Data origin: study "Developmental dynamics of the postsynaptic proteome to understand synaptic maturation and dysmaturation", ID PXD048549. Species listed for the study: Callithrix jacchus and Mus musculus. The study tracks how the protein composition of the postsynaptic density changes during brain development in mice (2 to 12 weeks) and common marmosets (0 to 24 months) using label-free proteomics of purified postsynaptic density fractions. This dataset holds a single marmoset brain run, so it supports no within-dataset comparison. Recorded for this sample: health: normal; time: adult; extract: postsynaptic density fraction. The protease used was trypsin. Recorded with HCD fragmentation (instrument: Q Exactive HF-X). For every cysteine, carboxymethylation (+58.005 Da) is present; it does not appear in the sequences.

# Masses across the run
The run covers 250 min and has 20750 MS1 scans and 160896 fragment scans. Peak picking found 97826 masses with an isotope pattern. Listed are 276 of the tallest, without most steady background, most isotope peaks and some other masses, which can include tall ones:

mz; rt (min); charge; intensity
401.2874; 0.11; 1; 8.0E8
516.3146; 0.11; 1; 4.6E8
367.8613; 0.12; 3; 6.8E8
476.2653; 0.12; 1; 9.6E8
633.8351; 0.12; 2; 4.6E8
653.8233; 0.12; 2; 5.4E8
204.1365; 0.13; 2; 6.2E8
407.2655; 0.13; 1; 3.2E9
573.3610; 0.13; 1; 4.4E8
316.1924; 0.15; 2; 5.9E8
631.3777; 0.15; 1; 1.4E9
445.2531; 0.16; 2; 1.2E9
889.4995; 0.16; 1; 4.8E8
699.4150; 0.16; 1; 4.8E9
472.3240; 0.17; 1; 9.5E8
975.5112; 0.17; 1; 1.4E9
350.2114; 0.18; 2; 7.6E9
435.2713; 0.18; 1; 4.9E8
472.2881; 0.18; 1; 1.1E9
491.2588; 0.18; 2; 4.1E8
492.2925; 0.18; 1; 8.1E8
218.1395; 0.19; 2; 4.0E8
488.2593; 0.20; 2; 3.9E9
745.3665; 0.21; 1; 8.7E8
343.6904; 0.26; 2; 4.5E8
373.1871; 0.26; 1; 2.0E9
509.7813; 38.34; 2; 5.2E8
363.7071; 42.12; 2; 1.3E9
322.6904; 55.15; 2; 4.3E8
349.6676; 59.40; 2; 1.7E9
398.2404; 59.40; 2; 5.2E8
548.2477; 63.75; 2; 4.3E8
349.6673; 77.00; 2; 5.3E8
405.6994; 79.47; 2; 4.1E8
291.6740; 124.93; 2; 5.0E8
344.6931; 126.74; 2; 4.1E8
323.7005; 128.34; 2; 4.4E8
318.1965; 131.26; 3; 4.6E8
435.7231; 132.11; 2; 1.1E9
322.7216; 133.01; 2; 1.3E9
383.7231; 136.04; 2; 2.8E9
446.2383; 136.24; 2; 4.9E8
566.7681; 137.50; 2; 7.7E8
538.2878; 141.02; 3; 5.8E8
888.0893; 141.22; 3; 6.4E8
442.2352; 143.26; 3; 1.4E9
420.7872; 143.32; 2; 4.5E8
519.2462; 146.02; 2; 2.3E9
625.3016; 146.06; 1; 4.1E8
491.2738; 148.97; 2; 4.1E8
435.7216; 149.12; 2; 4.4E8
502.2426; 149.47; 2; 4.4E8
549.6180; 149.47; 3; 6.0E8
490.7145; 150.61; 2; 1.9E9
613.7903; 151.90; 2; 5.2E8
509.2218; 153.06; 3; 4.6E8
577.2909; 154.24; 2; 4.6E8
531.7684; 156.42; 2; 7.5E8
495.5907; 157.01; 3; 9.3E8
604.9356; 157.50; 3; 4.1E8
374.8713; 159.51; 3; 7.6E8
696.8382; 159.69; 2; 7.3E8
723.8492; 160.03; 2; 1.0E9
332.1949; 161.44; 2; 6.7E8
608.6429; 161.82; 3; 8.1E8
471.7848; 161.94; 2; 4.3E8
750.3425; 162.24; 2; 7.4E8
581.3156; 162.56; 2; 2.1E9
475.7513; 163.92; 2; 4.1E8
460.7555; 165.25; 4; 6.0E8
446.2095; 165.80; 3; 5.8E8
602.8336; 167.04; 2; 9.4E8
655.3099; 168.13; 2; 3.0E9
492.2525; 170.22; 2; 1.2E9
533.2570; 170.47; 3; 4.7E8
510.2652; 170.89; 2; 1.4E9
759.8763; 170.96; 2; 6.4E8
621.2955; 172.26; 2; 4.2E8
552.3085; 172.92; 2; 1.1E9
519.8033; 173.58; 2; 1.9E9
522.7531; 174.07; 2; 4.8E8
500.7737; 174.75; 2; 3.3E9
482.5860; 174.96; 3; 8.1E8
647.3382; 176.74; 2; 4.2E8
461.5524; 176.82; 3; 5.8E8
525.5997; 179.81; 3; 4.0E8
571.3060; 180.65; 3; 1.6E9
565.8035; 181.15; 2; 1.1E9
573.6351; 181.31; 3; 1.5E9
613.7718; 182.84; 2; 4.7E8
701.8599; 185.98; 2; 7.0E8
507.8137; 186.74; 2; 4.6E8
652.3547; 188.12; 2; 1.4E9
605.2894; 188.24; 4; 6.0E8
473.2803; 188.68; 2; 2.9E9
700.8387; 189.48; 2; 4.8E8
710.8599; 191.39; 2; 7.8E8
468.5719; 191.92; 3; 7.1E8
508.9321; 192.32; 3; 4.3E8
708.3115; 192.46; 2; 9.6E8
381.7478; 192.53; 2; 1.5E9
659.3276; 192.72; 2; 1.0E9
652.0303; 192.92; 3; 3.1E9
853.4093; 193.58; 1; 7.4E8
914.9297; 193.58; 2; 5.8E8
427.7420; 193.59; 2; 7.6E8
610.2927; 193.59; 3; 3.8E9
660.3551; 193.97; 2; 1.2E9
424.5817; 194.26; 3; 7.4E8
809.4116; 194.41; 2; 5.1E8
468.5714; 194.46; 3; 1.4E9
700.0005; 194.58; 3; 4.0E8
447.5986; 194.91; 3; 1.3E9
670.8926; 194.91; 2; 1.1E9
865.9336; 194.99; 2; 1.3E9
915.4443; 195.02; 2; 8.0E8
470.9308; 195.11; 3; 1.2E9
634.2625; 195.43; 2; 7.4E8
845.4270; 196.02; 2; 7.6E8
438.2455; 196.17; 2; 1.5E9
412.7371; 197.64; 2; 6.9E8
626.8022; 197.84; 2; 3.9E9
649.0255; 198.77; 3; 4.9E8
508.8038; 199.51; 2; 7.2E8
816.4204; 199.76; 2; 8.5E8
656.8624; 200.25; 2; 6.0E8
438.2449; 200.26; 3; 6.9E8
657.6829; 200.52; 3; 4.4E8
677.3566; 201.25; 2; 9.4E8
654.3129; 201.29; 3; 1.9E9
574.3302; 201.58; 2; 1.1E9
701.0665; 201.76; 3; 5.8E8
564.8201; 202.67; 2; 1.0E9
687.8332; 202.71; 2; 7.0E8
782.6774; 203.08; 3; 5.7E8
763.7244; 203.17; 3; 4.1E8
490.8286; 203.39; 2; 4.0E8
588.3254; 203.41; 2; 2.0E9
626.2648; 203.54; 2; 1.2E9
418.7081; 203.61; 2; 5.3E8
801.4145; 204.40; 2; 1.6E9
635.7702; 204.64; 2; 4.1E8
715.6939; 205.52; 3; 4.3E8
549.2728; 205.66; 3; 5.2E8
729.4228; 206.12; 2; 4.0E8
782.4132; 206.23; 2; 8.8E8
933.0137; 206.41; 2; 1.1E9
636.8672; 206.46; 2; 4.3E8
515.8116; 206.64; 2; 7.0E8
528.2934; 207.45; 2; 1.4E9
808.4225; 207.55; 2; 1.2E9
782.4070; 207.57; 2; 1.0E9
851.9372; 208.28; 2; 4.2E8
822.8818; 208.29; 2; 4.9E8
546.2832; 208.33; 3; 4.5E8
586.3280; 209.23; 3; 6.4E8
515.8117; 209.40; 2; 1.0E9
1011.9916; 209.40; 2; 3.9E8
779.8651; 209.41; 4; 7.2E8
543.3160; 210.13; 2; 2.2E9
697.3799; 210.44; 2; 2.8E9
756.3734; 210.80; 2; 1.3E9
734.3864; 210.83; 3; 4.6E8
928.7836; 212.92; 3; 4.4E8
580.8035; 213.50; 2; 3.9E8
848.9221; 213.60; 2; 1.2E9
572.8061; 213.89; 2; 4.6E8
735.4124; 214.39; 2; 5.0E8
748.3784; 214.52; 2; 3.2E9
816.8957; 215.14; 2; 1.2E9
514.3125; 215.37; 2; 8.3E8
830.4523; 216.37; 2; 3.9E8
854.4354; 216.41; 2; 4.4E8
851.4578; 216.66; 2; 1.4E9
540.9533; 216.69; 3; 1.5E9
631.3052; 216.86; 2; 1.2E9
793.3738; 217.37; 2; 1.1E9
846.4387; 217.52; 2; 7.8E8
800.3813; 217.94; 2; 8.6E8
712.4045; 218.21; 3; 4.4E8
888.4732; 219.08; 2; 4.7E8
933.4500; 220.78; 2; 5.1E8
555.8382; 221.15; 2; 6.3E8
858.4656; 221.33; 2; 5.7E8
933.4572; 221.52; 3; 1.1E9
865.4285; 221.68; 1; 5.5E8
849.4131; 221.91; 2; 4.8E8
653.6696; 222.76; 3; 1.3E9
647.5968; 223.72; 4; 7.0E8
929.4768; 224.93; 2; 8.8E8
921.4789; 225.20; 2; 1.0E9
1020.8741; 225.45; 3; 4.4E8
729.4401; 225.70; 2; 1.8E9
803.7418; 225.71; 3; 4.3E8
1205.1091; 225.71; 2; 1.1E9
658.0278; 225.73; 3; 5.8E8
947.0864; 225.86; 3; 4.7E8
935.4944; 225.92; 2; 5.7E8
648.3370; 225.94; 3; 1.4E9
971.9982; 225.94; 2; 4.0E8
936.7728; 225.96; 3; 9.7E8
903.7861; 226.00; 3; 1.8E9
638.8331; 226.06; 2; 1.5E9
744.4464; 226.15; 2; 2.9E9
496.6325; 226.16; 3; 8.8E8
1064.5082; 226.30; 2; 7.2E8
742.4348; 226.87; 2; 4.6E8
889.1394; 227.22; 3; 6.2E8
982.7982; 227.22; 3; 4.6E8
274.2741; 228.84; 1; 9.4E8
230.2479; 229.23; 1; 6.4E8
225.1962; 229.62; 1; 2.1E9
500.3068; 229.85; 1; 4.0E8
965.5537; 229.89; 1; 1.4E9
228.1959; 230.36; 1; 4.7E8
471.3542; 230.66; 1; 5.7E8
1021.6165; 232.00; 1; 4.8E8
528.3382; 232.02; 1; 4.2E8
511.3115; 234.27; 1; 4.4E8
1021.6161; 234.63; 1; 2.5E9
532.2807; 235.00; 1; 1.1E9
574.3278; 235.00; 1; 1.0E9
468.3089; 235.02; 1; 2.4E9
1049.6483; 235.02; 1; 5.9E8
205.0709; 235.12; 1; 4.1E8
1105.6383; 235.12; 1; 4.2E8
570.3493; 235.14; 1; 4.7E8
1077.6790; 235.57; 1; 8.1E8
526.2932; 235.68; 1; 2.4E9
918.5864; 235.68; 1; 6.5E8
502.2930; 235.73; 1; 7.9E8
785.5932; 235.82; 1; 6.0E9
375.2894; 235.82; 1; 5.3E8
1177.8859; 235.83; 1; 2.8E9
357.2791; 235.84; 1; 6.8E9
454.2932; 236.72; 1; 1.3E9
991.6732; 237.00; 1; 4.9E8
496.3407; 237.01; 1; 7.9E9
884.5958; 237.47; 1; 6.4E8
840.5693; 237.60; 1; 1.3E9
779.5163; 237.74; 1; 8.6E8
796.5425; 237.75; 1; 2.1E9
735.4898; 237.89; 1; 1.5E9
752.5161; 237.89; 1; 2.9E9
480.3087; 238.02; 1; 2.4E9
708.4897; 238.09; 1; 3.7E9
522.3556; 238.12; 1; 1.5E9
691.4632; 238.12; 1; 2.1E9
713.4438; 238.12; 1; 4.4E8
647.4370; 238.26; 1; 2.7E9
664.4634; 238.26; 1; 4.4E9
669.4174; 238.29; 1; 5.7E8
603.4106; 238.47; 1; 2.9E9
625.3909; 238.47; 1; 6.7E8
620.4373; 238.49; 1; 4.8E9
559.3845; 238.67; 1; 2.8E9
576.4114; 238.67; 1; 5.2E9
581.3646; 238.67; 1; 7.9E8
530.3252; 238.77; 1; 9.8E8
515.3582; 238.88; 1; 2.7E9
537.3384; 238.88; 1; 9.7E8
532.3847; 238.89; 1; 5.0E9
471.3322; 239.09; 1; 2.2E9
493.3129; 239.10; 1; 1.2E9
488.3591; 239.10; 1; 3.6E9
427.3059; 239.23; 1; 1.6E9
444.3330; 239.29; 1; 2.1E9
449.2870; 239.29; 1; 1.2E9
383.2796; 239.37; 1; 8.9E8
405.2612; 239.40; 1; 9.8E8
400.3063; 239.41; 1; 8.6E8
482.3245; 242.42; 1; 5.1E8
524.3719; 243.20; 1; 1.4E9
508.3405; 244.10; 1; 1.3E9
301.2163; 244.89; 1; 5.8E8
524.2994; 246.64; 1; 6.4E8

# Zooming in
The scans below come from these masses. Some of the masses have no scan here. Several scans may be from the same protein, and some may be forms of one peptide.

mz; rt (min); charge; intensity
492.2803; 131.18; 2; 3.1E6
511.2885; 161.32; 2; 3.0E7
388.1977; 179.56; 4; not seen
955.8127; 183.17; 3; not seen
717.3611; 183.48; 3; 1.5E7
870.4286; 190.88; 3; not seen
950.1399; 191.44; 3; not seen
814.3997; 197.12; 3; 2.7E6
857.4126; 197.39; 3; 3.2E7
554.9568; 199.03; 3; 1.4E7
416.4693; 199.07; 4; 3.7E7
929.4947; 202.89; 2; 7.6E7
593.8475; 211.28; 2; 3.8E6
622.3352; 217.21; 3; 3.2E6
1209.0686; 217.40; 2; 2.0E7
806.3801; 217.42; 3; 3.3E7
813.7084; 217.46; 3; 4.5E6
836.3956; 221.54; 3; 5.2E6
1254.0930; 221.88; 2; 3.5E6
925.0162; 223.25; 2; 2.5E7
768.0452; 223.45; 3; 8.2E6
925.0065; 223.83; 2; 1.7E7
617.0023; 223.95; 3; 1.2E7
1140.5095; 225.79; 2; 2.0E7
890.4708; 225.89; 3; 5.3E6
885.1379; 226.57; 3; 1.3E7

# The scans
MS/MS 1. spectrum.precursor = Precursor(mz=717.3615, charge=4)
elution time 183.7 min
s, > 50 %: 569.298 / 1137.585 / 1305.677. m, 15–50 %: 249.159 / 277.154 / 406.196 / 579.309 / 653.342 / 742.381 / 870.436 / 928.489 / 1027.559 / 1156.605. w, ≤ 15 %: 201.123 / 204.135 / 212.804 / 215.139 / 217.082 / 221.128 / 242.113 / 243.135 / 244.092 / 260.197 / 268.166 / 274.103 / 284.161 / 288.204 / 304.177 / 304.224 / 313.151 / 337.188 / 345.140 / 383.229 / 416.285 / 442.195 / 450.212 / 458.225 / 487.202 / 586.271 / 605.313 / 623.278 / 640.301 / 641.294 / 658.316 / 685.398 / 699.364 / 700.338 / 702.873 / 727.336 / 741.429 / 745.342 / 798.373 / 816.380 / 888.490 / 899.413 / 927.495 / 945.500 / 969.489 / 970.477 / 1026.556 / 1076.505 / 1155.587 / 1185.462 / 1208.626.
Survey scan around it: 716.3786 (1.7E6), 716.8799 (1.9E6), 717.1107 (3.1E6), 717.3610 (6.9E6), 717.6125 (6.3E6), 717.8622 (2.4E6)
Best hit: QKGDASASATAGDTLSVPAPAVQHEESLK isolated at M+1
Conf.: fairly confident
Other contenders: none in contention
Ions assigned:
| m/z | ion |
|---|---|
| 260.197 | y2 |
| 605.313 | y5 |
| 742.381 | y6 |
| 870.436 | y7 |
| 969.489 | y8 |
| 1137.585 | y10 |
| 569.298 | y10^2+ |
| 1208.626 | y11 |
| 1305.677 | y12 |
| 653.342 | y12^2+ |
| 702.873 | y13^2+ |
| 658.316 | b7 |
| 745.342 | b8 |
| 816.380 | b9 |
| 242.113 | b5-NH3^2+ |
| 640.301 | b7-H2O |
| 641.294 | b7-NH3 |
| 727.336 | b8-H2O |
| 798.373 | b9-H2O |
| 899.413 | b10-H2O |
| 450.212 | b10-H2O^2+ |
| 970.477 | b11-H2O |
| 201.123 | int LS |
| 215.139 | int TL |
| 217.082 | int DT |
| 244.092 | int GDA |
| 268.166 | int VPA |
| 274.103 | int DAS |
| 284.161 | int SVP |
| 337.188 | int PAPA |
| 345.140 | int DASA |

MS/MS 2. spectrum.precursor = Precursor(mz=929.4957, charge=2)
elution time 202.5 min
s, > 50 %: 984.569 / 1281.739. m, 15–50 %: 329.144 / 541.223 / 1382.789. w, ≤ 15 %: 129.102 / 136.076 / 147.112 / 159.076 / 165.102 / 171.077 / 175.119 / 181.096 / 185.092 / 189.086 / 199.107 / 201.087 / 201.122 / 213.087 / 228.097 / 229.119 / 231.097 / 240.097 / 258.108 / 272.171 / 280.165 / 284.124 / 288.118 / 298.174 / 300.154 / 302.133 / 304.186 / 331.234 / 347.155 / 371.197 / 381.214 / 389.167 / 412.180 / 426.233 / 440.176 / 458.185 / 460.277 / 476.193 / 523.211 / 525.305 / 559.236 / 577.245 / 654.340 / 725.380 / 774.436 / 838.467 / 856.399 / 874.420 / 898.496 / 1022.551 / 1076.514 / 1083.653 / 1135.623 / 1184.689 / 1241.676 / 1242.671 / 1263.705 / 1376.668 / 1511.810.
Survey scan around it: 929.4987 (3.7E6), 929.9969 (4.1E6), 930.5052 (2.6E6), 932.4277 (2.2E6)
Best hit: TSSAETPTVPLGSAVEAIK
Conf.: confident
Other contenders: none in contention
Ions assigned:
| m/z | ion |
|---|---|
| 147.112 | y1 |
| 331.234 | y3 |
| 460.277 | y4 |
| 774.436 | y8 |
| 984.569 | y10 |
| 1184.689 | y12 |
| 1281.739 | y13 |
| 1382.789 | y14 |
| 189.086 | b2 |
| 347.155 | b4 |
| 476.193 | b5 |
| 577.245 | b6 |
| 874.420 | b9 |
| 129.102 | y1-H2O |
| 171.077 | b2-H2O |
| 258.108 | b3-H2O |
| 329.144 | b4-H2O |
| 458.185 | b5-H2O |
| 559.236 | b6-H2O |
| 856.399 | b9-H2O |
| 159.076 | int SA |
| 181.096 | int TP-H2O |
| 199.107 | int TP |
| 201.087 | int AE |
| 201.122 | int TV |
| 213.087 | int ET-H2O |
| 229.119 | int VE |
| 231.097 | int ET |
| 280.165 | int PTV-H2O |
| 284.124 | int AET-H2O |
| 288.118 | int SAE |
| 298.174 | int PTV |
| 300.154 | int TPT |
| 302.133 | int AET |
| 389.167 | int SAET |
| 426.233 | int PLGSA |
| 525.305 | int PLGSAV |

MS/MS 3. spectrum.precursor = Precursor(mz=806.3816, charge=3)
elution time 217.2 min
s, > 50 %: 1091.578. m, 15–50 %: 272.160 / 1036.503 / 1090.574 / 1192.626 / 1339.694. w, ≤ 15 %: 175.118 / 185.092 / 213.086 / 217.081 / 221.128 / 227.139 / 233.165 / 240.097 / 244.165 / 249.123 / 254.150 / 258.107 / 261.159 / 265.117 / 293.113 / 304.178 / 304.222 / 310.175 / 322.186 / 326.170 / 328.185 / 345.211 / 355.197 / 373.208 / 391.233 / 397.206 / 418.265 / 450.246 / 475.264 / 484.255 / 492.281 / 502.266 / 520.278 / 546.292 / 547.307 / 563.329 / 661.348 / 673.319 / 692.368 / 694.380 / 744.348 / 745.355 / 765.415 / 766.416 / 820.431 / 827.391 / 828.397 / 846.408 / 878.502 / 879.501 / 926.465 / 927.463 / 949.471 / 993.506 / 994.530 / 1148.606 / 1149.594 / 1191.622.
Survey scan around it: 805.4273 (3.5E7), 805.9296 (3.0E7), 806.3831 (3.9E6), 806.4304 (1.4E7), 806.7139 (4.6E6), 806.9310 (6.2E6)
Best hit: YEFEQNLSEQLSEQELQFR
Conf.: fairly confident
Other contenders: none in contention
Ions assigned:
| m/z | ion |
|---|---|
| 175.118 | y1 |
| 322.186 | y2 |
| 450.246 | y3 |
| 563.329 | y4 |
| 692.368 | y5 |
| 820.431 | y6 |
| 949.471 | y7 |
| 1036.503 | y8 |
| 1149.594 | y9 |
| 293.113 | b2 |
| 304.178 | y2-H2O |
| 265.117 | a2 |
Probably co-isolated: TGLFTPDLAFEATVK (2+), giving b3 272.160, y4 418.265, b5 520.278, y5 547.307, y6 694.380, y7 765.415, y8 878.502, y10 1090.574, y11 1191.622

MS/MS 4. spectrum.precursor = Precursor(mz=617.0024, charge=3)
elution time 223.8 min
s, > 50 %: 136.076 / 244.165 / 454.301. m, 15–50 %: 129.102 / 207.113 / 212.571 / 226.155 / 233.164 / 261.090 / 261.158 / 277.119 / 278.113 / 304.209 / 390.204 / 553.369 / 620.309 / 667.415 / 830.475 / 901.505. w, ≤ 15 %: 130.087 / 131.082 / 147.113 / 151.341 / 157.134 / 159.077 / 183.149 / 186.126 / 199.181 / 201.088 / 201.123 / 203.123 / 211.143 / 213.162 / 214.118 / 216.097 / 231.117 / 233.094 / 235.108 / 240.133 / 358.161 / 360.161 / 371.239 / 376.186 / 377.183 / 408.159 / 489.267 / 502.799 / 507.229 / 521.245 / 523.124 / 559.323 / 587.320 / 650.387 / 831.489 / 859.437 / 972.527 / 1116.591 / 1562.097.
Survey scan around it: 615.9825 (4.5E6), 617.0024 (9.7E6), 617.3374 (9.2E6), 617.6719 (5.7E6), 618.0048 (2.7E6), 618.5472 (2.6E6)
Best hit: LFEMVLGSAAYNVPLPK
Conf.: confident
Other contenders: none in contention
Ions assigned:
| m/z | ion |
|---|---|
| 147.113 | y1 |
| 244.165 | y2 |
| 454.301 | y4 |
| 553.369 | y5 |
| 667.415 | y6 |
| 830.475 | y7 |
| 901.505 | y8 |
| 1116.591 | y11 |
| 261.158 | b2 |
| 390.204 | b3 |
| 521.245 | b4 |
| 620.309 | b5 |
| 129.102 | y1-H2O |
| 130.087 | y1-NH3 |
| 226.155 | y2-H2O |
| 650.387 | y6-NH3 |
| 859.437 | b8-H2O |
| 233.164 | a2 |
| 131.082 | int SA-CO |
| 159.077 | int SA |
| 183.149 | int PL-CO |
| 203.123 | int MV-CO |
| 207.113 | int AY-CO |
| 211.143 | int PL |
| 214.118 | int NV |
| 216.097 | int GSA |
| 231.117 | int MV |
| 233.094 | int EM-CO |
| 235.108 | int AY |
| 261.090 | int EM |
| 277.119 | int FE |
| 278.113 | int YN |
| 377.183 | int YNV |
| 408.159 | int FEM |
| 507.229 | int FEMV |
| 136.076 | immonium Y |

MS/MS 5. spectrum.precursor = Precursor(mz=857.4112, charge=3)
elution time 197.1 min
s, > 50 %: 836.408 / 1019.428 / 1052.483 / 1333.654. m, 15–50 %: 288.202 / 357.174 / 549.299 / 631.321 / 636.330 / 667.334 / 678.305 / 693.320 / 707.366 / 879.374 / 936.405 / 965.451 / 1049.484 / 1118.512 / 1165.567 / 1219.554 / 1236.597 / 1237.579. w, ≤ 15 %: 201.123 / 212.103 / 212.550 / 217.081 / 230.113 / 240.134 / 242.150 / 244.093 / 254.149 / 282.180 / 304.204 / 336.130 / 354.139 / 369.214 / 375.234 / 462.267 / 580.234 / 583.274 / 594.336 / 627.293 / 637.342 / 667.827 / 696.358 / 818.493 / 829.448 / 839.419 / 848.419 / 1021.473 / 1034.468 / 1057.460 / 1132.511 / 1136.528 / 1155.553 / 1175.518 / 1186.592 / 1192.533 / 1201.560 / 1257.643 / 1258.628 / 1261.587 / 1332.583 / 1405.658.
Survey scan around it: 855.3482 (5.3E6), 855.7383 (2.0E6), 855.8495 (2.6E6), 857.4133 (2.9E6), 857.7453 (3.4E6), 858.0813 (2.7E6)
Best hit: TDHPEIGEGISTPALSEEASSSSIR
Conf.: confident
Other contenders: none in contention
Ions assigned:
| m/z | ion |
|---|---|
| 288.202 | y2 |
| 375.234 | y3 |
| 462.267 | y4 |
| 549.299 | y5 |
| 636.330 | y6 |
| 707.366 | y7 |
| 836.408 | y8 |
| 965.451 | y9 |
| 1052.483 | y10 |
| 1165.567 | y11 |
| 1236.597 | y12 |
| 1333.654 | y13 |
| 667.334 | y13^2+ |
| 217.081 | b2 |
| 354.139 | b3 |
| 580.234 | b5 |
| 693.320 | b6 |
| 879.374 | b8 |
| 936.405 | b9 |
| 1049.484 | b10 |
| 1136.528 | b11 |
| 1237.579 | b12 |
| 1405.658 | b14 |
| 1034.468 | y10-H2O |
| 336.130 | b3-H2O |
| 1118.512 | b11-H2O |
| 1219.554 | b12-H2O |
| 201.123 | int IS |
| 244.093 | int GEG |
| 282.180 | int PAL |
| 357.174 | int IGEG |
| 369.214 | int PALS |
| 583.274 | int PEIGEG |
| 627.293 | int PALSEE |

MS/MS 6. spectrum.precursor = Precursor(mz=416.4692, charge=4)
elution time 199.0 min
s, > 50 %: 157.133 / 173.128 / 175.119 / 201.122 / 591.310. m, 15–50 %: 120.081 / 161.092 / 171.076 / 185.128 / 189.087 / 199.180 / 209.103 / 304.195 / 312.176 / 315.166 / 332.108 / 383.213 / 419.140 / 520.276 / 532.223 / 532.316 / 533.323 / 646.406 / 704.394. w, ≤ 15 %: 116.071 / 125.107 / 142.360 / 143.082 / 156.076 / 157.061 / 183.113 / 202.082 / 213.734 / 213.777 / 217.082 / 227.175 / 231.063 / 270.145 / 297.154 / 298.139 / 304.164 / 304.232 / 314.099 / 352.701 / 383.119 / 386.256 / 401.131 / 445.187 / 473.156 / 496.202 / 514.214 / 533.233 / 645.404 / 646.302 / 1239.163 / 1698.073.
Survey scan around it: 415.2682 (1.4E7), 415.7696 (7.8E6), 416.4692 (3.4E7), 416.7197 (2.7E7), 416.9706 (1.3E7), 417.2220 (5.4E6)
Best hit: LSTDDLNSLIAHAHR
Conf.: confident
Other contenders: none in contention
Ions assigned:
| m/z | ion |
|---|---|
| 175.119 | y1 |
| 312.176 | y2 |
| 383.213 | y3 |
| 520.276 | y4 |
| 591.310 | y5 |
| 704.394 | y6 |
| 352.701 | y6^2+ |
| 201.122 | b2 |
| 532.223 | b5 |
| 183.113 | b2-H2O |
| 514.214 | b5-H2O |
| 173.128 | a2 |
| 157.133 | int IA-CO |
| 161.092 | int ST-CO |
| 171.076 | int ST-H2O |
| 185.128 | int IA |
| 189.087 | int ST |
| 199.180 | int LI-CO |
| 202.082 | int NS |
| 209.103 | int AH |
| 217.082 | int TD |
| 227.175 | int LI |
| 231.063 | int DD |
| 297.154 | int LNS-H2O |
| 314.099 | int TDD-H2O |
| 315.166 | int LNS |
| 332.108 | int TDD |
| 419.140 | int STDD |

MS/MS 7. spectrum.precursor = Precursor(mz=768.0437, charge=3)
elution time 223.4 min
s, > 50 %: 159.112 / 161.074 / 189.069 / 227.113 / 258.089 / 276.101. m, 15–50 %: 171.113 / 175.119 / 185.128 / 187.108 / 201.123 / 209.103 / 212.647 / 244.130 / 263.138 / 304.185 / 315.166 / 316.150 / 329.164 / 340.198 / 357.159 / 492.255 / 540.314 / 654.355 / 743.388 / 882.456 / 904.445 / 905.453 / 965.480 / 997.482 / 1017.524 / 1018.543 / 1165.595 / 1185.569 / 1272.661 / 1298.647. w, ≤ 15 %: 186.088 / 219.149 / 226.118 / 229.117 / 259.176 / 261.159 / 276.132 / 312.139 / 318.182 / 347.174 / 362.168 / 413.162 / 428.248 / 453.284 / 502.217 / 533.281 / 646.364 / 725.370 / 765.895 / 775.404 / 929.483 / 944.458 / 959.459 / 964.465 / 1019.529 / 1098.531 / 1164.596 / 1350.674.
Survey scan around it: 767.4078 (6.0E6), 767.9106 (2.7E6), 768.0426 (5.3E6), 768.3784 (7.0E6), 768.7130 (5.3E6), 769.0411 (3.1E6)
Best hit: GMSVSDLADKLSTDDLNSLIAH
Conf.: confident
Other contenders: none in contention
Ions assigned:
| m/z | ion |
|---|---|
| 227.113 | y2 |
| 340.198 | y3 |
| 453.284 | y4 |
| 540.314 | y5 |
| 654.355 | y6 |
| 882.456 | y8 |
| 997.482 | y9 |
| 1098.531 | y10 |
| 1185.569 | y11 |
| 1298.647 | y12 |
| 964.465 | y18^2+ |
| 189.069 | b2 |
| 276.101 | b3 |
| 209.103 | y2-H2O |
| 258.089 | b3-H2O |
| 357.159 | b4-H2O |
| 161.074 | a2 |
| 159.112 | int SV-CO |
| 185.128 | int LA |
| 187.108 | int SV |
| 201.123 | int LS |
| 229.117 | int DL |
| 244.130 | int DK |
| 315.166 | int ADK |
| 316.150 | int SDL |
| 428.248 | int LADK |

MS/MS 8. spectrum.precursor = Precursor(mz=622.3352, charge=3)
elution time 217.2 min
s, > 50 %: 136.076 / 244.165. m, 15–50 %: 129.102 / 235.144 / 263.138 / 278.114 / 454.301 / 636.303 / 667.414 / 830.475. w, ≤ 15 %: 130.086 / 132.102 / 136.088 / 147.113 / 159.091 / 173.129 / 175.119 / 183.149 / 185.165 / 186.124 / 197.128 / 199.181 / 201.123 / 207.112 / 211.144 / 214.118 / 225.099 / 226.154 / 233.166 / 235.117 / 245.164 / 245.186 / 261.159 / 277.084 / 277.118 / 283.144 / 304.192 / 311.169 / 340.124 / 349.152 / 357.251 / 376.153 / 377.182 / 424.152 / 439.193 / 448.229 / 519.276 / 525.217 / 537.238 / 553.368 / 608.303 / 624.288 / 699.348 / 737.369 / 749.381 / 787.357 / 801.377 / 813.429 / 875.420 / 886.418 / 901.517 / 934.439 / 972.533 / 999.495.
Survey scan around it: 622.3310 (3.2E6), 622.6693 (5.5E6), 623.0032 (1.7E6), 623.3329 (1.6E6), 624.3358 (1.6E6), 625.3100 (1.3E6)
Relative to scan 4, the neutral mass is about 16.00 Da heavier. Recurring here: scan 4's b2, y1, y2, y4, y5, y6, y7 and y8. Moved by the same mass: scan 4's b4 to 537.238, b5 to 636.303.
Best hit: LFEM[Oxidation]VLGSAAYNVPLPK
Conf.: confident
Other contenders: none in contention
Ions assigned:
| m/z | ion |
|---|---|
| 147.113 | y1 |
| 244.165 | y2 |
| 357.251 | y3 |
| 454.301 | y4 |
| 553.368 | y5 |
| 667.414 | y6 |
| 830.475 | y7 |
| 901.517 | y8 |
| 972.533 | y9 |
| 261.159 | b2 |
| 537.238 | b4 |
| 636.303 | b5 |
| 749.381 | b6 |
| 129.102 | y1-H2O |
| 130.086 | y1-NH3 |
| 226.154 | y2-H2O |
| 875.420 | b8-H2O |
| 233.166 | a2 |
| 183.149 | int PL-CO |
| 186.124 | int NV-CO |
| 197.128 | int VP |
| 211.144 | int PL |
| 214.118 | int NV |
| 277.084 | int EM[Oxidation] |
| 277.118 | int FE |
| 278.114 | int YN |
| 311.169 | int NVP |
| 349.152 | int AYN |
| 376.153 | int EM[Oxidation]V |
| 377.182 | int YNV |
| 424.152 | int FEM[Oxidation] |
| 136.076 | immonium Y |

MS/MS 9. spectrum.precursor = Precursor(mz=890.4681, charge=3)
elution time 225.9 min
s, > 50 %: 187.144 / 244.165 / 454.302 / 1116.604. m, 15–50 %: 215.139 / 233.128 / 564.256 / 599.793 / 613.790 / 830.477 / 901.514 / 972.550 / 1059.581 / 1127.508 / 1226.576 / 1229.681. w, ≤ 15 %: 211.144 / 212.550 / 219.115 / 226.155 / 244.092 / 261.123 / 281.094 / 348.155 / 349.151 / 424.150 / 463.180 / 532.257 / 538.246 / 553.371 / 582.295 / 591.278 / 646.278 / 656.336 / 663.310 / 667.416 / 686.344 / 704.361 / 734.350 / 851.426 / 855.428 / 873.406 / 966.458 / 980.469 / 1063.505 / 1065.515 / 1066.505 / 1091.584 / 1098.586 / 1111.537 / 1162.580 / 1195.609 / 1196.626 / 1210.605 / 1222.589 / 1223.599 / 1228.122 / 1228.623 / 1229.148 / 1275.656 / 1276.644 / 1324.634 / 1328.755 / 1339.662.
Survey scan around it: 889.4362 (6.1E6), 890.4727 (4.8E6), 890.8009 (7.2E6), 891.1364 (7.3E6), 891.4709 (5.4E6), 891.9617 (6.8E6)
Compared with scan 8, this peptide measures about 804.40 Da heavier. Recurring here: that scan's y2, y4, y5, y6, y7, y8 and y9.
Best hit: TIPYSDKLFEM[Oxidation]VLGSAAYNVPLPK
Conf.: confident
Other contenders: none in contention
Ions assigned:
| m/z | ion |
|---|---|
| 244.165 | y2 |
| 454.302 | y4 |
| 553.371 | y5 |
| 667.416 | y6 |
| 830.477 | y7 |
| 901.514 | y8 |
| 972.550 | y9 |
| 1059.581 | y10 |
| 1116.604 | y11 |
| 1229.681 | y12 |
| 1328.755 | y13 |
| 1228.122 | y22^2+ |
| 215.139 | b2 |
| 226.155 | y2-H2O |
| 1098.586 | y11-H2O |
| 1275.656 | y23-H2O^2+ |
| 187.144 | a2 |
| 211.144 | int IP |
| 233.128 | int PY-CO |
| 261.123 | int PY |
| 348.155 | int PYS |
| 349.151 | int AYN |
| 424.150 | int FEM[Oxidation] |
| 463.180 | int PYSD |
| 591.278 | int PYSDK |
| 704.361 | int PYSDKL |
| 1228.623 | y22^2+ M+1 |

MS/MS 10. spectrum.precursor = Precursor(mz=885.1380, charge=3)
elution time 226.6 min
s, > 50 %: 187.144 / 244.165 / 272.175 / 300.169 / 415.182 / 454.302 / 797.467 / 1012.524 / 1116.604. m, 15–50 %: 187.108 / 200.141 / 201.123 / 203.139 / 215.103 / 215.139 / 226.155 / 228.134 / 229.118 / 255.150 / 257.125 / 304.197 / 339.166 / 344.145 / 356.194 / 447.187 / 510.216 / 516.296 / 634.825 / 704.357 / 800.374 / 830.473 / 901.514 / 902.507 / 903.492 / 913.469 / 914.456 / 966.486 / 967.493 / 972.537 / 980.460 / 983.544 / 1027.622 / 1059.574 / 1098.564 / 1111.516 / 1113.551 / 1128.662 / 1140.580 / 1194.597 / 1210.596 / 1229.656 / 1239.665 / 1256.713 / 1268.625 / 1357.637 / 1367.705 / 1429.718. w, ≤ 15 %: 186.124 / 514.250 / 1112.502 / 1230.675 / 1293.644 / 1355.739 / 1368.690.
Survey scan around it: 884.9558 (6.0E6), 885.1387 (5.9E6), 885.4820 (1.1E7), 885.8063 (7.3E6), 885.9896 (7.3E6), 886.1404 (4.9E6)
Compared with scan 9, the neutral mass is about 15.99 Da lighter. The peaks in common include that scan's b2, y2, y4, y7, y8, y9, y10 and y11.
Best hit: TIPYSDKLFEMVLGSAAYNVPLPK
Conf.: fairly confident
Other contenders: none in contention
Ions assigned:
| m/z | ion |
|---|---|
| 244.165 | y2 |
| 454.302 | y4 |
| 830.473 | y7 |
| 901.514 | y8 |
| 972.537 | y9 |
| 1059.574 | y10 |
| 1116.604 | y11 |
| 215.139 | b2 |
| 1194.597 | b10 |
| 226.155 | y2-H2O |
| 704.357 | b12-NH3^2+ |
| 1140.580 | b21-NH3^2+ |
| 187.144 | a2 |

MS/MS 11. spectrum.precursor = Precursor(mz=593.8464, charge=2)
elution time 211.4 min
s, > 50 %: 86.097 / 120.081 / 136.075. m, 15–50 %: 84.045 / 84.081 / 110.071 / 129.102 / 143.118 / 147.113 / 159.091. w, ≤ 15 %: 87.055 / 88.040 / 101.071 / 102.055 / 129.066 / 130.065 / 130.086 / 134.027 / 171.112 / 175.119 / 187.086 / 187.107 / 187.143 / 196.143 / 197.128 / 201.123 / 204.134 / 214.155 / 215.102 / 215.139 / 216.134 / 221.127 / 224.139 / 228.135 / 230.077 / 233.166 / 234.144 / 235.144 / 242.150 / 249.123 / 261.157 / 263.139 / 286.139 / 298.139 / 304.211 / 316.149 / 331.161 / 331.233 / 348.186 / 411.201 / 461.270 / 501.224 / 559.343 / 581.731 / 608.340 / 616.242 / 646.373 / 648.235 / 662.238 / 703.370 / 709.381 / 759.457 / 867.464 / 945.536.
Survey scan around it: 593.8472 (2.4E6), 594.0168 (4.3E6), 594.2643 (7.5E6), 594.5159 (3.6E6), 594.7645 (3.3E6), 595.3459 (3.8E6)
Best hit: QLWLSVEALK
Conf.: fairly confident
Other contenders: none in contention
Ions assigned:
| m/z | ion |
|---|---|
| 147.113 | y1 |
| 331.233 | y3 |
| 559.343 | y5 |
| 646.373 | y6 |
| 759.457 | y7 |
| 945.536 | y8 |
| 242.150 | b2 |
| 129.102 | y1-H2O |
| 130.086 | y1-NH3 |
| 224.139 | b2-H2O |
| 411.201 | b3-NH3 |
| 101.071 | a1 |
| 214.155 | a2 |
| 298.139 | int SVE-H2O |
| 316.149 | int SVE |
| 84.045 | immonium E-H2O |
| 84.081 | immonium K-NH3 |
| 86.097 | immonium L/I |
| 102.055 | immonium E |
| 159.091 | immonium W |

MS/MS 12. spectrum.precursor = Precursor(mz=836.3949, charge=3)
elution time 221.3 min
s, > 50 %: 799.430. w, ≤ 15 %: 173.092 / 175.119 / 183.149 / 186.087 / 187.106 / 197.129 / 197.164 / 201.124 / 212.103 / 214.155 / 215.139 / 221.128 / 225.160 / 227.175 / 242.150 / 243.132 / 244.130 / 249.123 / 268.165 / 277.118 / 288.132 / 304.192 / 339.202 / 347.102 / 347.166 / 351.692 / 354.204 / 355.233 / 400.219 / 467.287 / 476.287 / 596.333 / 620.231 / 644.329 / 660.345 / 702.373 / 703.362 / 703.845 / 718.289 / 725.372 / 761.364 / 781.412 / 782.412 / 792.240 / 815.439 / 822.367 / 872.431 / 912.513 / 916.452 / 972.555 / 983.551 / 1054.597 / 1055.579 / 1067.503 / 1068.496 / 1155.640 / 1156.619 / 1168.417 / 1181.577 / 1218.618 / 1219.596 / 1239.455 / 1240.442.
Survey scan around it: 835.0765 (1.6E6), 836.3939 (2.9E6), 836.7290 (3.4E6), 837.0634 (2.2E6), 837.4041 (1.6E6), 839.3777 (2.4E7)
Best hit: ANCSDNEFTQALTAAIPPESLTR
Conf.: confident
Other contenders: none in contention
Ions assigned:
| m/z | ion |
|---|---|
| 175.119 | y1 |
| 476.287 | y4 |
| 702.373 | y6 |
| 351.692 | y6^2+ |
| 799.430 | y7 |
| 400.219 | y7^2+ |
| 912.513 | y8 |
| 983.551 | y9 |
| 1054.597 | y10 |
| 1155.640 | y11 |
| 186.087 | b2 |
| 347.102 | b3 |
| 792.240 | b7 |
| 1168.417 | b10 |
| 1239.455 | b11 |
| 781.412 | y7-H2O |
| 173.092 | int TA |
| 197.129 | int LT-H2O |
| 201.124 | int SL |
| 215.139 | int LT |
| 221.128 | int FT-CO |
| 244.130 | int TAA |
| 249.123 | int FT |
| 277.118 | int EF |

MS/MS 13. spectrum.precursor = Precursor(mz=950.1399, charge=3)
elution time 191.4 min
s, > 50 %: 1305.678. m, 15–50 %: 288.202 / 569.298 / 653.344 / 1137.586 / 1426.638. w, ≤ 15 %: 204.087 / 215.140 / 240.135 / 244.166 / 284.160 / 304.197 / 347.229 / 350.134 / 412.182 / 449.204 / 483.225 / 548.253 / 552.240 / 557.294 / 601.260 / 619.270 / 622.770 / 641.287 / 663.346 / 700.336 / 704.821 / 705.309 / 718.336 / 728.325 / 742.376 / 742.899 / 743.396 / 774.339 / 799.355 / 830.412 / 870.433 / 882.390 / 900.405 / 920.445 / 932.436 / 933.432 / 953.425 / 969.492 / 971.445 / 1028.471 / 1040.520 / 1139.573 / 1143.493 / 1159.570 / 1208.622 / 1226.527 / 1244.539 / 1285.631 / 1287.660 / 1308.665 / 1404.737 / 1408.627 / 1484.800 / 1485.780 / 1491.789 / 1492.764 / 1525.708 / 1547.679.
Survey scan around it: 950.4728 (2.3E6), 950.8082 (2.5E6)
Best hit: [Gln->pyro-Glu]-QKGDASASATAGDTLSVPAPAVQHEESLK
Conf.: confident
Other contenders: none in contention
Ions assigned:
| m/z | ion |
|---|---|
| 347.229 | y3 |
| 742.376 | y6 |
| 870.433 | y7 |
| 969.492 | y8 |
| 1040.520 | y9 |
| 1137.586 | y10 |
| 569.298 | y10^2+ |
| 1208.622 | y11 |
| 1305.678 | y12 |
| 653.344 | y12^2+ |
| 1404.737 | y13 |
| 1491.789 | y14 |
| 240.135 | b2 |
| 412.182 | b4 |
| 483.225 | b5 |
| 641.287 | b7 |
| 728.325 | b8 |
| 799.355 | b9 |
| 900.405 | b10 |
| 971.445 | b11 |
| 1028.471 | b12 |
| 1143.493 | b13 |
| 1244.539 | b14 |
| 622.770 | b14^2+ |
| 1287.660 | y12-H2O |
| 552.240 | b6-H2O |
| 882.390 | b10-H2O |
| 953.425 | b11-H2O |
| 1226.527 | b14-H2O |
| 1426.638 | b16-H2O |
| 1525.708 | b17-H2O |
| 215.140 | int TL |
| 284.160 | int SVP |

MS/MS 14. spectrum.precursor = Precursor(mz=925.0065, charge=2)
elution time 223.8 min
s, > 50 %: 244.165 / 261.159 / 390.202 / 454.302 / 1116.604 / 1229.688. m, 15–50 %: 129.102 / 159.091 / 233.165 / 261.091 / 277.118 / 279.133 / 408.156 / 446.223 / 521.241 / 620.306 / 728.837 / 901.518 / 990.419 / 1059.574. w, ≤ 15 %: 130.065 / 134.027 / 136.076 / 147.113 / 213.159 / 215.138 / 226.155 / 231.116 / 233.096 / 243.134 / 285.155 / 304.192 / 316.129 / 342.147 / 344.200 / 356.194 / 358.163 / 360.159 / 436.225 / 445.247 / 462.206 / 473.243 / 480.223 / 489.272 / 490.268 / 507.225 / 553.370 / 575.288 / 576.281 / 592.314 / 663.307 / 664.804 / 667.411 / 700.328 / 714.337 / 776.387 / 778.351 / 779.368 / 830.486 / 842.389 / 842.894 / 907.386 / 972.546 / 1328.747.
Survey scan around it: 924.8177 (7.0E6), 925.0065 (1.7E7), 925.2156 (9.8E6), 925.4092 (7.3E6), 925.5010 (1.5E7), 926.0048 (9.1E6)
Same neutral mass as scan 4, at another charge and at about the same time. Recurring here: scan 4's b5, y1, y2, y4, y5, y6, y8 and y11.
Best hit: LFEMVLGSAAYNVPLPK
Conf.: fairly confident
Other contenders: none in contention
Ions assigned:
| m/z | ion |
|---|---|
| 147.113 | y1 |
| 244.165 | y2 |
| 454.302 | y4 |
| 553.370 | y5 |
| 667.411 | y6 |
| 901.518 | y8 |
| 972.546 | y9 |
| 1059.574 | y10 |
| 1116.604 | y11 |
| 1229.688 | y12 |
| 1328.747 | y13 |
| 261.159 | b2 |
| 390.202 | b3 |
| 521.241 | b4 |
| 620.306 | b5 |
| 129.102 | y1-H2O |
| 226.155 | y2-H2O |
| 233.165 | a2 |
| 592.314 | a5 |
| 213.159 | int VL |
| 231.116 | int MV |
| 233.096 | int EM-CO |
| 261.091 | int EM |
| 277.118 | int FE |
| 342.147 | int EMV-H2O |
| 344.200 | int MVL |
| 360.159 | int EMV |
| 408.156 | int FEM |
| 473.243 | int EMVL |
| 507.225 | int FEMV |
| 136.076 | immonium Y |

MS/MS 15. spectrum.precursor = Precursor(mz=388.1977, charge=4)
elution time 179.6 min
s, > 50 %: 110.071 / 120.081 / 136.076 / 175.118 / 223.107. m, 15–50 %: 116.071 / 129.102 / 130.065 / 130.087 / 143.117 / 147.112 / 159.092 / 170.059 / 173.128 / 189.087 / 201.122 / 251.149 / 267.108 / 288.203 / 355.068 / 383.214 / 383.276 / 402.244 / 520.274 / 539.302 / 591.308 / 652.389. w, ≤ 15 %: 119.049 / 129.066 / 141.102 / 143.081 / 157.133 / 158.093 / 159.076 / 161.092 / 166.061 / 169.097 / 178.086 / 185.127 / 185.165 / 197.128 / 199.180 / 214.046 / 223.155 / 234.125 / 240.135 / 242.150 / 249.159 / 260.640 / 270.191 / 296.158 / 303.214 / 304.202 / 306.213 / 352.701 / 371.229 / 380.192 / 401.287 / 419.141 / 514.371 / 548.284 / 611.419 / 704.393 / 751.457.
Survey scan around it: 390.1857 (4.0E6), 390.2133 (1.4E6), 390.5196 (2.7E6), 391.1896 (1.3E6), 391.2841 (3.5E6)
Relative to scan 6, this peptide measures about 113.09 Da lighter. Recurring here: that scan's y1, y3, y4, y5, y6 and y6^2+. Moved by the same mass: scan 6's b5 to 419.141 (b4 here).
Best hit: STDDLNSLIAHAHR
Conf.: confident
Other contenders: none in contention
Ions assigned:
| m/z | ion |
|---|---|
| 175.118 | y1 |
| 383.214 | y3 |
| 520.274 | y4 |
| 260.640 | y4^2+ |
| 591.308 | y5 |
| 296.158 | y5^2+ |
| 704.393 | y6 |
| 352.701 | y6^2+ |
| 189.087 | b2 |
| 419.141 | b4 |
| 158.093 | y1-NH3 |
| 161.092 | a2 |
| 110.071 | immonium H |

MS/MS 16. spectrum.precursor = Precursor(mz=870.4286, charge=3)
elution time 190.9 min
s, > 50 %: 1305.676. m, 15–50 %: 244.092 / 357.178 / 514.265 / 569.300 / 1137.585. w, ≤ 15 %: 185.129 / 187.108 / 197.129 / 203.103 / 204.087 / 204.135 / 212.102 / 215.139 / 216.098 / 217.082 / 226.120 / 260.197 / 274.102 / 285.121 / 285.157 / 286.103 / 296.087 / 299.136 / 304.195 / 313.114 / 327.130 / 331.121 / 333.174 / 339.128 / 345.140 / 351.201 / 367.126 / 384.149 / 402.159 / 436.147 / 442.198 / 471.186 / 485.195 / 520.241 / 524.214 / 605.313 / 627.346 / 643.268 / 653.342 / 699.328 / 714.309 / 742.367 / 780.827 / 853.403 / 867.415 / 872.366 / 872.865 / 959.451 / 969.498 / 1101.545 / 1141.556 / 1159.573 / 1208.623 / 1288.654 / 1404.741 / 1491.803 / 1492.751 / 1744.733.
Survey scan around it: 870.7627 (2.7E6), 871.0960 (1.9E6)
Compared with scan 13, this peptide measures about 239.13 Da lighter. Shared peaks include that scan's y6, y8, y10, y10^2+, y11, y12, y12^2+ and y13. Shifted by that mass: scan 13's b5 to 244.092 (b3 here), b7 to 402.159 (b5 here).
Best hit: GDASASATAGDTLSVPAPAVQHEESLK
Conf.: fairly confident
Other contenders: none in contention
Ions assigned:
| m/z | ion |
|---|---|
| 260.197 | y2 |
| 605.313 | y5 |
| 742.367 | y6 |
| 969.498 | y8 |
| 1137.585 | y10 |
| 569.300 | y10^2+ |
| 1208.623 | y11 |
| 1305.676 | y12 |
| 653.342 | y12^2+ |
| 1404.741 | y13 |
| 244.092 | b3 |
| 331.121 | b4 |
| 402.159 | b5 |
| 853.403 | y7-NH3 |
| 1288.654 | y12-NH3 |
| 313.114 | b4-H2O |
| 384.149 | b5-H2O |
| 471.186 | b6-H2O |
| 643.268 | b8-H2O |
| 714.309 | b9-H2O |
| 216.098 | a3 |
| 187.108 | int SV |
| 197.129 | int VP |
| 215.139 | int TL |
| 217.082 | int DT |
| 274.102 | int DAS |
| 345.140 | int DASA |

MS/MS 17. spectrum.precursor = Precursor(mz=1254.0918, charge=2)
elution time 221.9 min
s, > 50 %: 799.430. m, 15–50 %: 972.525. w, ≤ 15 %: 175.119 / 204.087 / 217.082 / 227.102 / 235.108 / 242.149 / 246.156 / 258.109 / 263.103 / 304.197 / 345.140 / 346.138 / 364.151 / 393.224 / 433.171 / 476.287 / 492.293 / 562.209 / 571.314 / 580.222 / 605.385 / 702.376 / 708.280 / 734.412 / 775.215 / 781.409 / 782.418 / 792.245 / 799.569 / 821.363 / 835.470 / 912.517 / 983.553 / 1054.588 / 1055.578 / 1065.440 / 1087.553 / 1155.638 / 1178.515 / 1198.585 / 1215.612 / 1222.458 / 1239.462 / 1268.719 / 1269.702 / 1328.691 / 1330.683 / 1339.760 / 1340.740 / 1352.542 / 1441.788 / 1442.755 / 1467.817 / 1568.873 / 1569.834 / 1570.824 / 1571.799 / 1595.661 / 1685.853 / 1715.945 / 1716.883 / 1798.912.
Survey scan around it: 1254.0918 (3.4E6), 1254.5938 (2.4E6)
Same neutral mass as scan 12, at another charge. The peaks in common include scan 12's y1, y4, y6, y7, y8, y9, y10 and y11.
Best hit: ANCSDNEFTQALTAAIPPESLTR
Conf.: confident
Other contenders: none in contention
Ions assigned:
| m/z | ion |
|---|---|
| 175.119 | y1 |
| 476.287 | y4 |
| 702.376 | y6 |
| 799.430 | y7 |
| 912.517 | y8 |
| 983.553 | y9 |
| 1054.588 | y10 |
| 1155.638 | y11 |
| 1268.719 | y12 |
| 1339.760 | y13 |
| 1467.817 | y14 |
| 734.412 | y14^2+ |
| 1568.873 | y15 |
| 1715.945 | y16 |
| 792.245 | b7 |
| 1239.462 | b11 |
| 1352.542 | b12 |
| 1595.661 | b15 |
| 775.215 | b7-NH3 |
| 217.082 | int ES |
| 227.102 | int PE |

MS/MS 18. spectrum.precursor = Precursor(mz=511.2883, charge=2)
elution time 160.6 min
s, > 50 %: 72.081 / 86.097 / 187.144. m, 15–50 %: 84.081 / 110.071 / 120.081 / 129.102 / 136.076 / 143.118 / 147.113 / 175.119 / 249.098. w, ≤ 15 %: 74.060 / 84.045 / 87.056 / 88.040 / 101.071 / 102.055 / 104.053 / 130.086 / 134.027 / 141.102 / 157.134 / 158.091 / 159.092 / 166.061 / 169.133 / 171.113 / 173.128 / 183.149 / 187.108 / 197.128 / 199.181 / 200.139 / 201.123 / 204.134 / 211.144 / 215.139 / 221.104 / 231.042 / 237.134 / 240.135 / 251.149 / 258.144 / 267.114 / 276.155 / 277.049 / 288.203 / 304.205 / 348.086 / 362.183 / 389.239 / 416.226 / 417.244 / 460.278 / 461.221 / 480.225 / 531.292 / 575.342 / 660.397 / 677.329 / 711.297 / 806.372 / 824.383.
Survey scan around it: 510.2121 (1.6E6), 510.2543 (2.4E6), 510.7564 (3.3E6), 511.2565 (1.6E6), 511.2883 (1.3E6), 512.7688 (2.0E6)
Best hit: [Gln->pyro-Glu]-QHITVALEK
Conf.: confident
Other contenders: none in contention
Ions assigned:
| m/z | ion |
|---|---|
| 147.113 | y1 |
| 276.155 | y2 |
| 389.239 | y3 |
| 460.278 | y4 |
| 660.397 | y6 |
| 249.098 | b2 |
| 362.183 | b3 |
| 129.102 | y1-H2O |
| 130.086 | y1-NH3 |
| 258.144 | y2-H2O |
| 84.045 | a1 |
| 221.104 | a2 |
| 72.081 | immonium V |
| 74.060 | immonium T |
| 84.081 | immonium K-NH3 |
| 86.097 | immonium L/I |
| 101.071 | immonium Q |
| 102.055 | immonium E |
| 110.071 | immonium H |

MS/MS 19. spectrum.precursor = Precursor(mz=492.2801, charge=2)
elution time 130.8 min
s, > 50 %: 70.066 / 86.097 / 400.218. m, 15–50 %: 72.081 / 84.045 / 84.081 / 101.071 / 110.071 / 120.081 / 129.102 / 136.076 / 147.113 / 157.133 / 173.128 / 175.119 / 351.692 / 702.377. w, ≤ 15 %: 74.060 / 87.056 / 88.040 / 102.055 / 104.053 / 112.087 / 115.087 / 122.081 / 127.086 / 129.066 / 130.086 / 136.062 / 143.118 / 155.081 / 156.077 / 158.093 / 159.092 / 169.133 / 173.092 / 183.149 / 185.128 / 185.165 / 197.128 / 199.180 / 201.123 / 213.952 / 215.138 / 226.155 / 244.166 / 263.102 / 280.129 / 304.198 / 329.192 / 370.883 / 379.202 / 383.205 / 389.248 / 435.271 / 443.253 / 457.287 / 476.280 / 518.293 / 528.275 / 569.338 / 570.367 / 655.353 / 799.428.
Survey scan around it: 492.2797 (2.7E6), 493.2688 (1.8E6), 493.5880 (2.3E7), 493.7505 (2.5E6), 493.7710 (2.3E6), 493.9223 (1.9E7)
Compared with scan 12, this peptide measures about 1523.62 Da lighter. The peaks in common include that scan's y1, y4, y6, y6^2+, y7 and y7^2+.
Best hit: AIPPESLTR
Conf.: fairly confident
Other contenders: none in contention
Ions assigned:
| m/z | ion |
|---|---|
| 175.119 | y1 |
| 389.248 | y3 |
| 476.280 | y4 |
| 702.377 | y6 |
| 351.692 | y6^2+ |
| 799.428 | y7 |
| 400.218 | y7^2+ |
| 185.128 | b2 |
| 158.093 | y1-NH3 |
| 157.133 | a2 |
| 173.128 | int SL-CO |
| 197.128 | int LT-H2O |
| 201.123 | int SL |
| 215.138 | int LT |
| 70.066 | immonium P |
| 74.060 | immonium T |
| 84.045 | immonium E-H2O |
| 86.097 | immonium L/I |
| 102.055 | immonium E |
| 112.087 | immonium R-NH3 |

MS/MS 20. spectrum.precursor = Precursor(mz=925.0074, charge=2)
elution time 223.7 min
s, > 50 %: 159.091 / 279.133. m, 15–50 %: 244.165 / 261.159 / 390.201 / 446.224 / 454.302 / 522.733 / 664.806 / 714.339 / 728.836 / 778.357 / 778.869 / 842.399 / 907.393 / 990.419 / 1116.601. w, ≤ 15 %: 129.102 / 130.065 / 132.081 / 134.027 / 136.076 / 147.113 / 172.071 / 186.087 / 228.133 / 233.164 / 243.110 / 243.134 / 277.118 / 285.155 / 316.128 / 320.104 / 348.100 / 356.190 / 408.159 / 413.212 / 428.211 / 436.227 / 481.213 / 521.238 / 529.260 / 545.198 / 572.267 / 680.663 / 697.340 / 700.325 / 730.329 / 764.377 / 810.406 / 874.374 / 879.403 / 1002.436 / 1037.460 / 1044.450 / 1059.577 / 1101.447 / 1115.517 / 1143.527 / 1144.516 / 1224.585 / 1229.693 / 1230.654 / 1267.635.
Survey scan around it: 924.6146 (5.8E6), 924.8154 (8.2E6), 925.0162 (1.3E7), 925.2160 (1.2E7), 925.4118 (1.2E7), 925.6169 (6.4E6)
Same precursor as scan 14 and at about the same time. The peaks in common include scan 14's b3, b4, y1, y2, y4, y10, y11 and y12.
Best hit: LFEMVLGSAAYNVPLPK
Conf.: fairly confident
Other contenders: none in contention
Ions assigned:
| m/z | ion |
|---|---|
| 147.113 | y1 |
| 244.165 | y2 |
| 454.302 | y4 |
| 1059.577 | y10 |
| 1116.601 | y11 |
| 1229.693 | y12 |
| 261.159 | b2 |
| 390.201 | b3 |
| 521.238 | b4 |
| 129.102 | y1-H2O |
| 233.164 | a2 |
| 136.076 | immonium Y |

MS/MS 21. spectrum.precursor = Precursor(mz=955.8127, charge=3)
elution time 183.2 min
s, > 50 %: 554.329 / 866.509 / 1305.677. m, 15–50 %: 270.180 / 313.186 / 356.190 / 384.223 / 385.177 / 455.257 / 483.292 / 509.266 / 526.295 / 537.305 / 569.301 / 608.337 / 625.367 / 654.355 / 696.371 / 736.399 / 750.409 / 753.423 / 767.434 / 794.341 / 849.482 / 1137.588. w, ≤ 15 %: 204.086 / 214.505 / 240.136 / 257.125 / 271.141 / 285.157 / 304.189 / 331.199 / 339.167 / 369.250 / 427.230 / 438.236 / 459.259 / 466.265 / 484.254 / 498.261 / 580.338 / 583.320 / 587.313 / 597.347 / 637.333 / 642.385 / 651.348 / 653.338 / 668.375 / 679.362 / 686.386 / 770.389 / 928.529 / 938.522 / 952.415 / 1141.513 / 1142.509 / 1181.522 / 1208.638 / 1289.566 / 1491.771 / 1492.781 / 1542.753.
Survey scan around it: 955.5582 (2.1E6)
Compared with scan 13, this peptide measures about 17.02 Da heavier. The peaks in common include scan 13's y10, y10^2+, y11, y12, y12^2+ and y14.
Best hit: QKGDASASATAGDTLSVPAPAVQHEESLK
Conf.: tentative
Other contenders: none in contention
Ions assigned:
| m/z | ion |
|---|---|
| 1137.588 | y10 |
| 569.301 | y10^2+ |
| 1208.638 | y11 |
| 1305.677 | y12 |
| 653.338 | y12^2+ |
| 1491.771 | y14 |
| 587.313 | y5-H2O |
| 240.136 | b2-NH3 |
| 1142.509 | b13-H2O |
| 1542.753 | b17-H2O |
| 1492.781 | y14 M+1 |

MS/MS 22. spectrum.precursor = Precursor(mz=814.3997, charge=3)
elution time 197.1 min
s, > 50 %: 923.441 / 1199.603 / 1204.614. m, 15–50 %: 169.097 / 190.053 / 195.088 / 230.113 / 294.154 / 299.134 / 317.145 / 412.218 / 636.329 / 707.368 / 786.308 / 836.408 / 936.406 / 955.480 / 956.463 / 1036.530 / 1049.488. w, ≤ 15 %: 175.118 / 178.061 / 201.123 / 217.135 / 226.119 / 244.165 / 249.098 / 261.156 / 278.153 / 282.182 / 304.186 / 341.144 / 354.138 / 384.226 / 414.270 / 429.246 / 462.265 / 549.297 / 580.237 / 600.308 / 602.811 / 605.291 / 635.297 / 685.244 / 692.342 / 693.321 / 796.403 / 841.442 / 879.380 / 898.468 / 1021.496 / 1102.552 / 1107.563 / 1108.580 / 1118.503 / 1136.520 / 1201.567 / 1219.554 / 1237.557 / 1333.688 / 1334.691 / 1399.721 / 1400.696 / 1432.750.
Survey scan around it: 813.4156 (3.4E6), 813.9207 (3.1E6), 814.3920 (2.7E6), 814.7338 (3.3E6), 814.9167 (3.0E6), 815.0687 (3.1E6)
Best hit: TDHPEIGEGISTPALSEASSSSIR
Conf.: confident
Other contenders: none in contention
Ions assigned:
| m/z | ion |
|---|---|
| 175.118 | y1 |
| 462.265 | y4 |
| 549.297 | y5 |
| 636.329 | y6 |
| 707.368 | y7 |
| 836.408 | y8 |
| 923.441 | y9 |
| 1036.530 | y10 |
| 1107.563 | y11 |
| 1204.614 | y12 |
| 602.811 | y12^2+ |
| 354.138 | b3 |
| 580.237 | b5 |
| 693.321 | b6 |
| 879.380 | b8 |
| 936.406 | b9 |
| 1049.488 | b10 |
| 1136.520 | b11 |
| 1237.557 | b12 |
| 1118.503 | b11-H2O |
| 1219.554 | b12-H2O |
| 1021.496 | a10 |
| 282.182 | int PAL |

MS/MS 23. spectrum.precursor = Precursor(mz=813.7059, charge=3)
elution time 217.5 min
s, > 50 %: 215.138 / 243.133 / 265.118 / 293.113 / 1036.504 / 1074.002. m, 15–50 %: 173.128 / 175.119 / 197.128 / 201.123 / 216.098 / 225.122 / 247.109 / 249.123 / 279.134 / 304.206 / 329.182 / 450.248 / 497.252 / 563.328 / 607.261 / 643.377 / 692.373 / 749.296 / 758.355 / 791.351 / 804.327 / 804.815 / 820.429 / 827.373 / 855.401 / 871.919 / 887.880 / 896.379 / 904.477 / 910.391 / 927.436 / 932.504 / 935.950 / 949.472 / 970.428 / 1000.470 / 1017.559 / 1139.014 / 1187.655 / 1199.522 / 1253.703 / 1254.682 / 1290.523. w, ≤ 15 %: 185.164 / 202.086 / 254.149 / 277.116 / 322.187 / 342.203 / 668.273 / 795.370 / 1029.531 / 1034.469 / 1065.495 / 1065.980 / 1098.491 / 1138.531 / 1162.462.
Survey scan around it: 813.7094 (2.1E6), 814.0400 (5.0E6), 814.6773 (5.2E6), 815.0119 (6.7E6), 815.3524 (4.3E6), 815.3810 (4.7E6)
Compared with scan 3, this peptide measures about 21.97 Da heavier. Shared peaks include that scan's y1, y2, y3, y4, y5, y6, y7 and y8.
Best hit: YEFEQNLSEQLSEQELQFR with a sodium ion in place of a proton (+21.982 Da); the site is not settled
Conf.: fairly confident
Other contenders: none in contention
Ions assigned:
| m/z | ion |
|---|---|
| 175.119 | y1 |
| 322.187 | y2 |
| 450.248 | y3 |
| 563.328 | y4 |
| 692.373 | y5 |
| 820.429 | y6 |
| 949.472 | y7 |
| 1036.504 | y8 |
| 758.355 | y12^2+ |
| 871.919 | y14^2+ |
| 935.950 | y15^2+ |
| 1000.470 | y16^2+ |
| 1074.002 | y17^2+ |
| 1138.531 | y18^2+ |
| 293.113 | b2 |
| 1162.462 | b9 |
| 1290.523 | b10 |
| 927.436 | y15-NH3^2+ |
| 1065.495 | y17-NH3^2+ |
| 265.118 | a2 |
| 173.128 | int LS-CO |
| 201.123 | int LS |
| 215.138 | int EL-CO |
| 225.122 | int EL-H2O |
| 243.133 | int EL |
| 249.123 | int EF-CO |
| 277.116 | int EF |
| 329.182 | int QLS |

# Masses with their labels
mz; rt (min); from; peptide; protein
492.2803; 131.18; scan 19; AIPPESLTR; IMMT
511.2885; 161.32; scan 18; [Gln->pyro-Glu]-QHITVALEK; IMMT
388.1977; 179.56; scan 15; STDDLNSLIAHAHR; IMMT
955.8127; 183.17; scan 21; QKGDASASATAGDTLSVPAPAVQHEESLK (uncertain); IMMT, if the peptide is right
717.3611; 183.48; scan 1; QKGDASASATAGDTLSVPAPAVQHEESLK isolated at M+1; IMMT
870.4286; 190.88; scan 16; GDASASATAGDTLSVPAPAVQHEESLK; IMMT
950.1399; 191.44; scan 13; [Gln->pyro-Glu]-QKGDASASATAGDTLSVPAPAVQHEESLK; IMMT
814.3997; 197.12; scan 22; TDHPEIGEGISTPALSEASSSSIR; a variant or close relative of IMMT
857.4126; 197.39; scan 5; TDHPEIGEGISTPALSEEASSSSIR; IMMT
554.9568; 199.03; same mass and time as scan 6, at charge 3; LSTDDLNSLIAHAHR; IMMT
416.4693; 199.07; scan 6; LSTDDLNSLIAHAHR; IMMT
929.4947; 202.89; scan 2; TSSAETPTVPLGSAVEAIK; IMMT
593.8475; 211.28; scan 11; QLWLSVEALK; IMMT
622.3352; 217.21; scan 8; LFEM[Oxidation]VLGSAAYNVPLPK; IMMT
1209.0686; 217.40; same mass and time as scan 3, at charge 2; YEFEQNLSEQLSEQELQFR; IMMT
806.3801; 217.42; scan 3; YEFEQNLSEQLSEQELQFR; IMMT
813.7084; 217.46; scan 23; YEFEQNLSEQLSEQELQFR with a sodium ion in place of a proton (+21.982 Da); the site is not settled; IMMT
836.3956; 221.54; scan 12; ANCSDNEFTQALTAAIPPESLTR; IMMT
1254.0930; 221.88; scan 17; ANCSDNEFTQALTAAIPPESLTR; IMMT
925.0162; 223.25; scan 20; LFEMVLGSAAYNVPLPK; IMMT
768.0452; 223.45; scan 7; GMSVSDLADKLSTDDLNSLIAH; IMMT
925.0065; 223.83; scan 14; LFEMVLGSAAYNVPLPK; IMMT
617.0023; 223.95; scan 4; LFEMVLGSAAYNVPLPK; IMMT
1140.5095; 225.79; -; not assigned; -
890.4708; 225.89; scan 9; TIPYSDKLFEM[Oxidation]VLGSAAYNVPLPK; IMMT
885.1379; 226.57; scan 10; TIPYSDKLFEMVLGSAAYNVPLPK; IMMT

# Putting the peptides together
- Scans 1, 2, 3, 4, 5, 6, 7, 8, 9, 10, 11, 12, 13, 14, 15, 16, 17, 18, 19, 20, 22 and 23: 15 peptides of MICOS complex subunit MIC60 (IMMT, U3D5W3) or of its close relatives. Scan 21 may belong here too.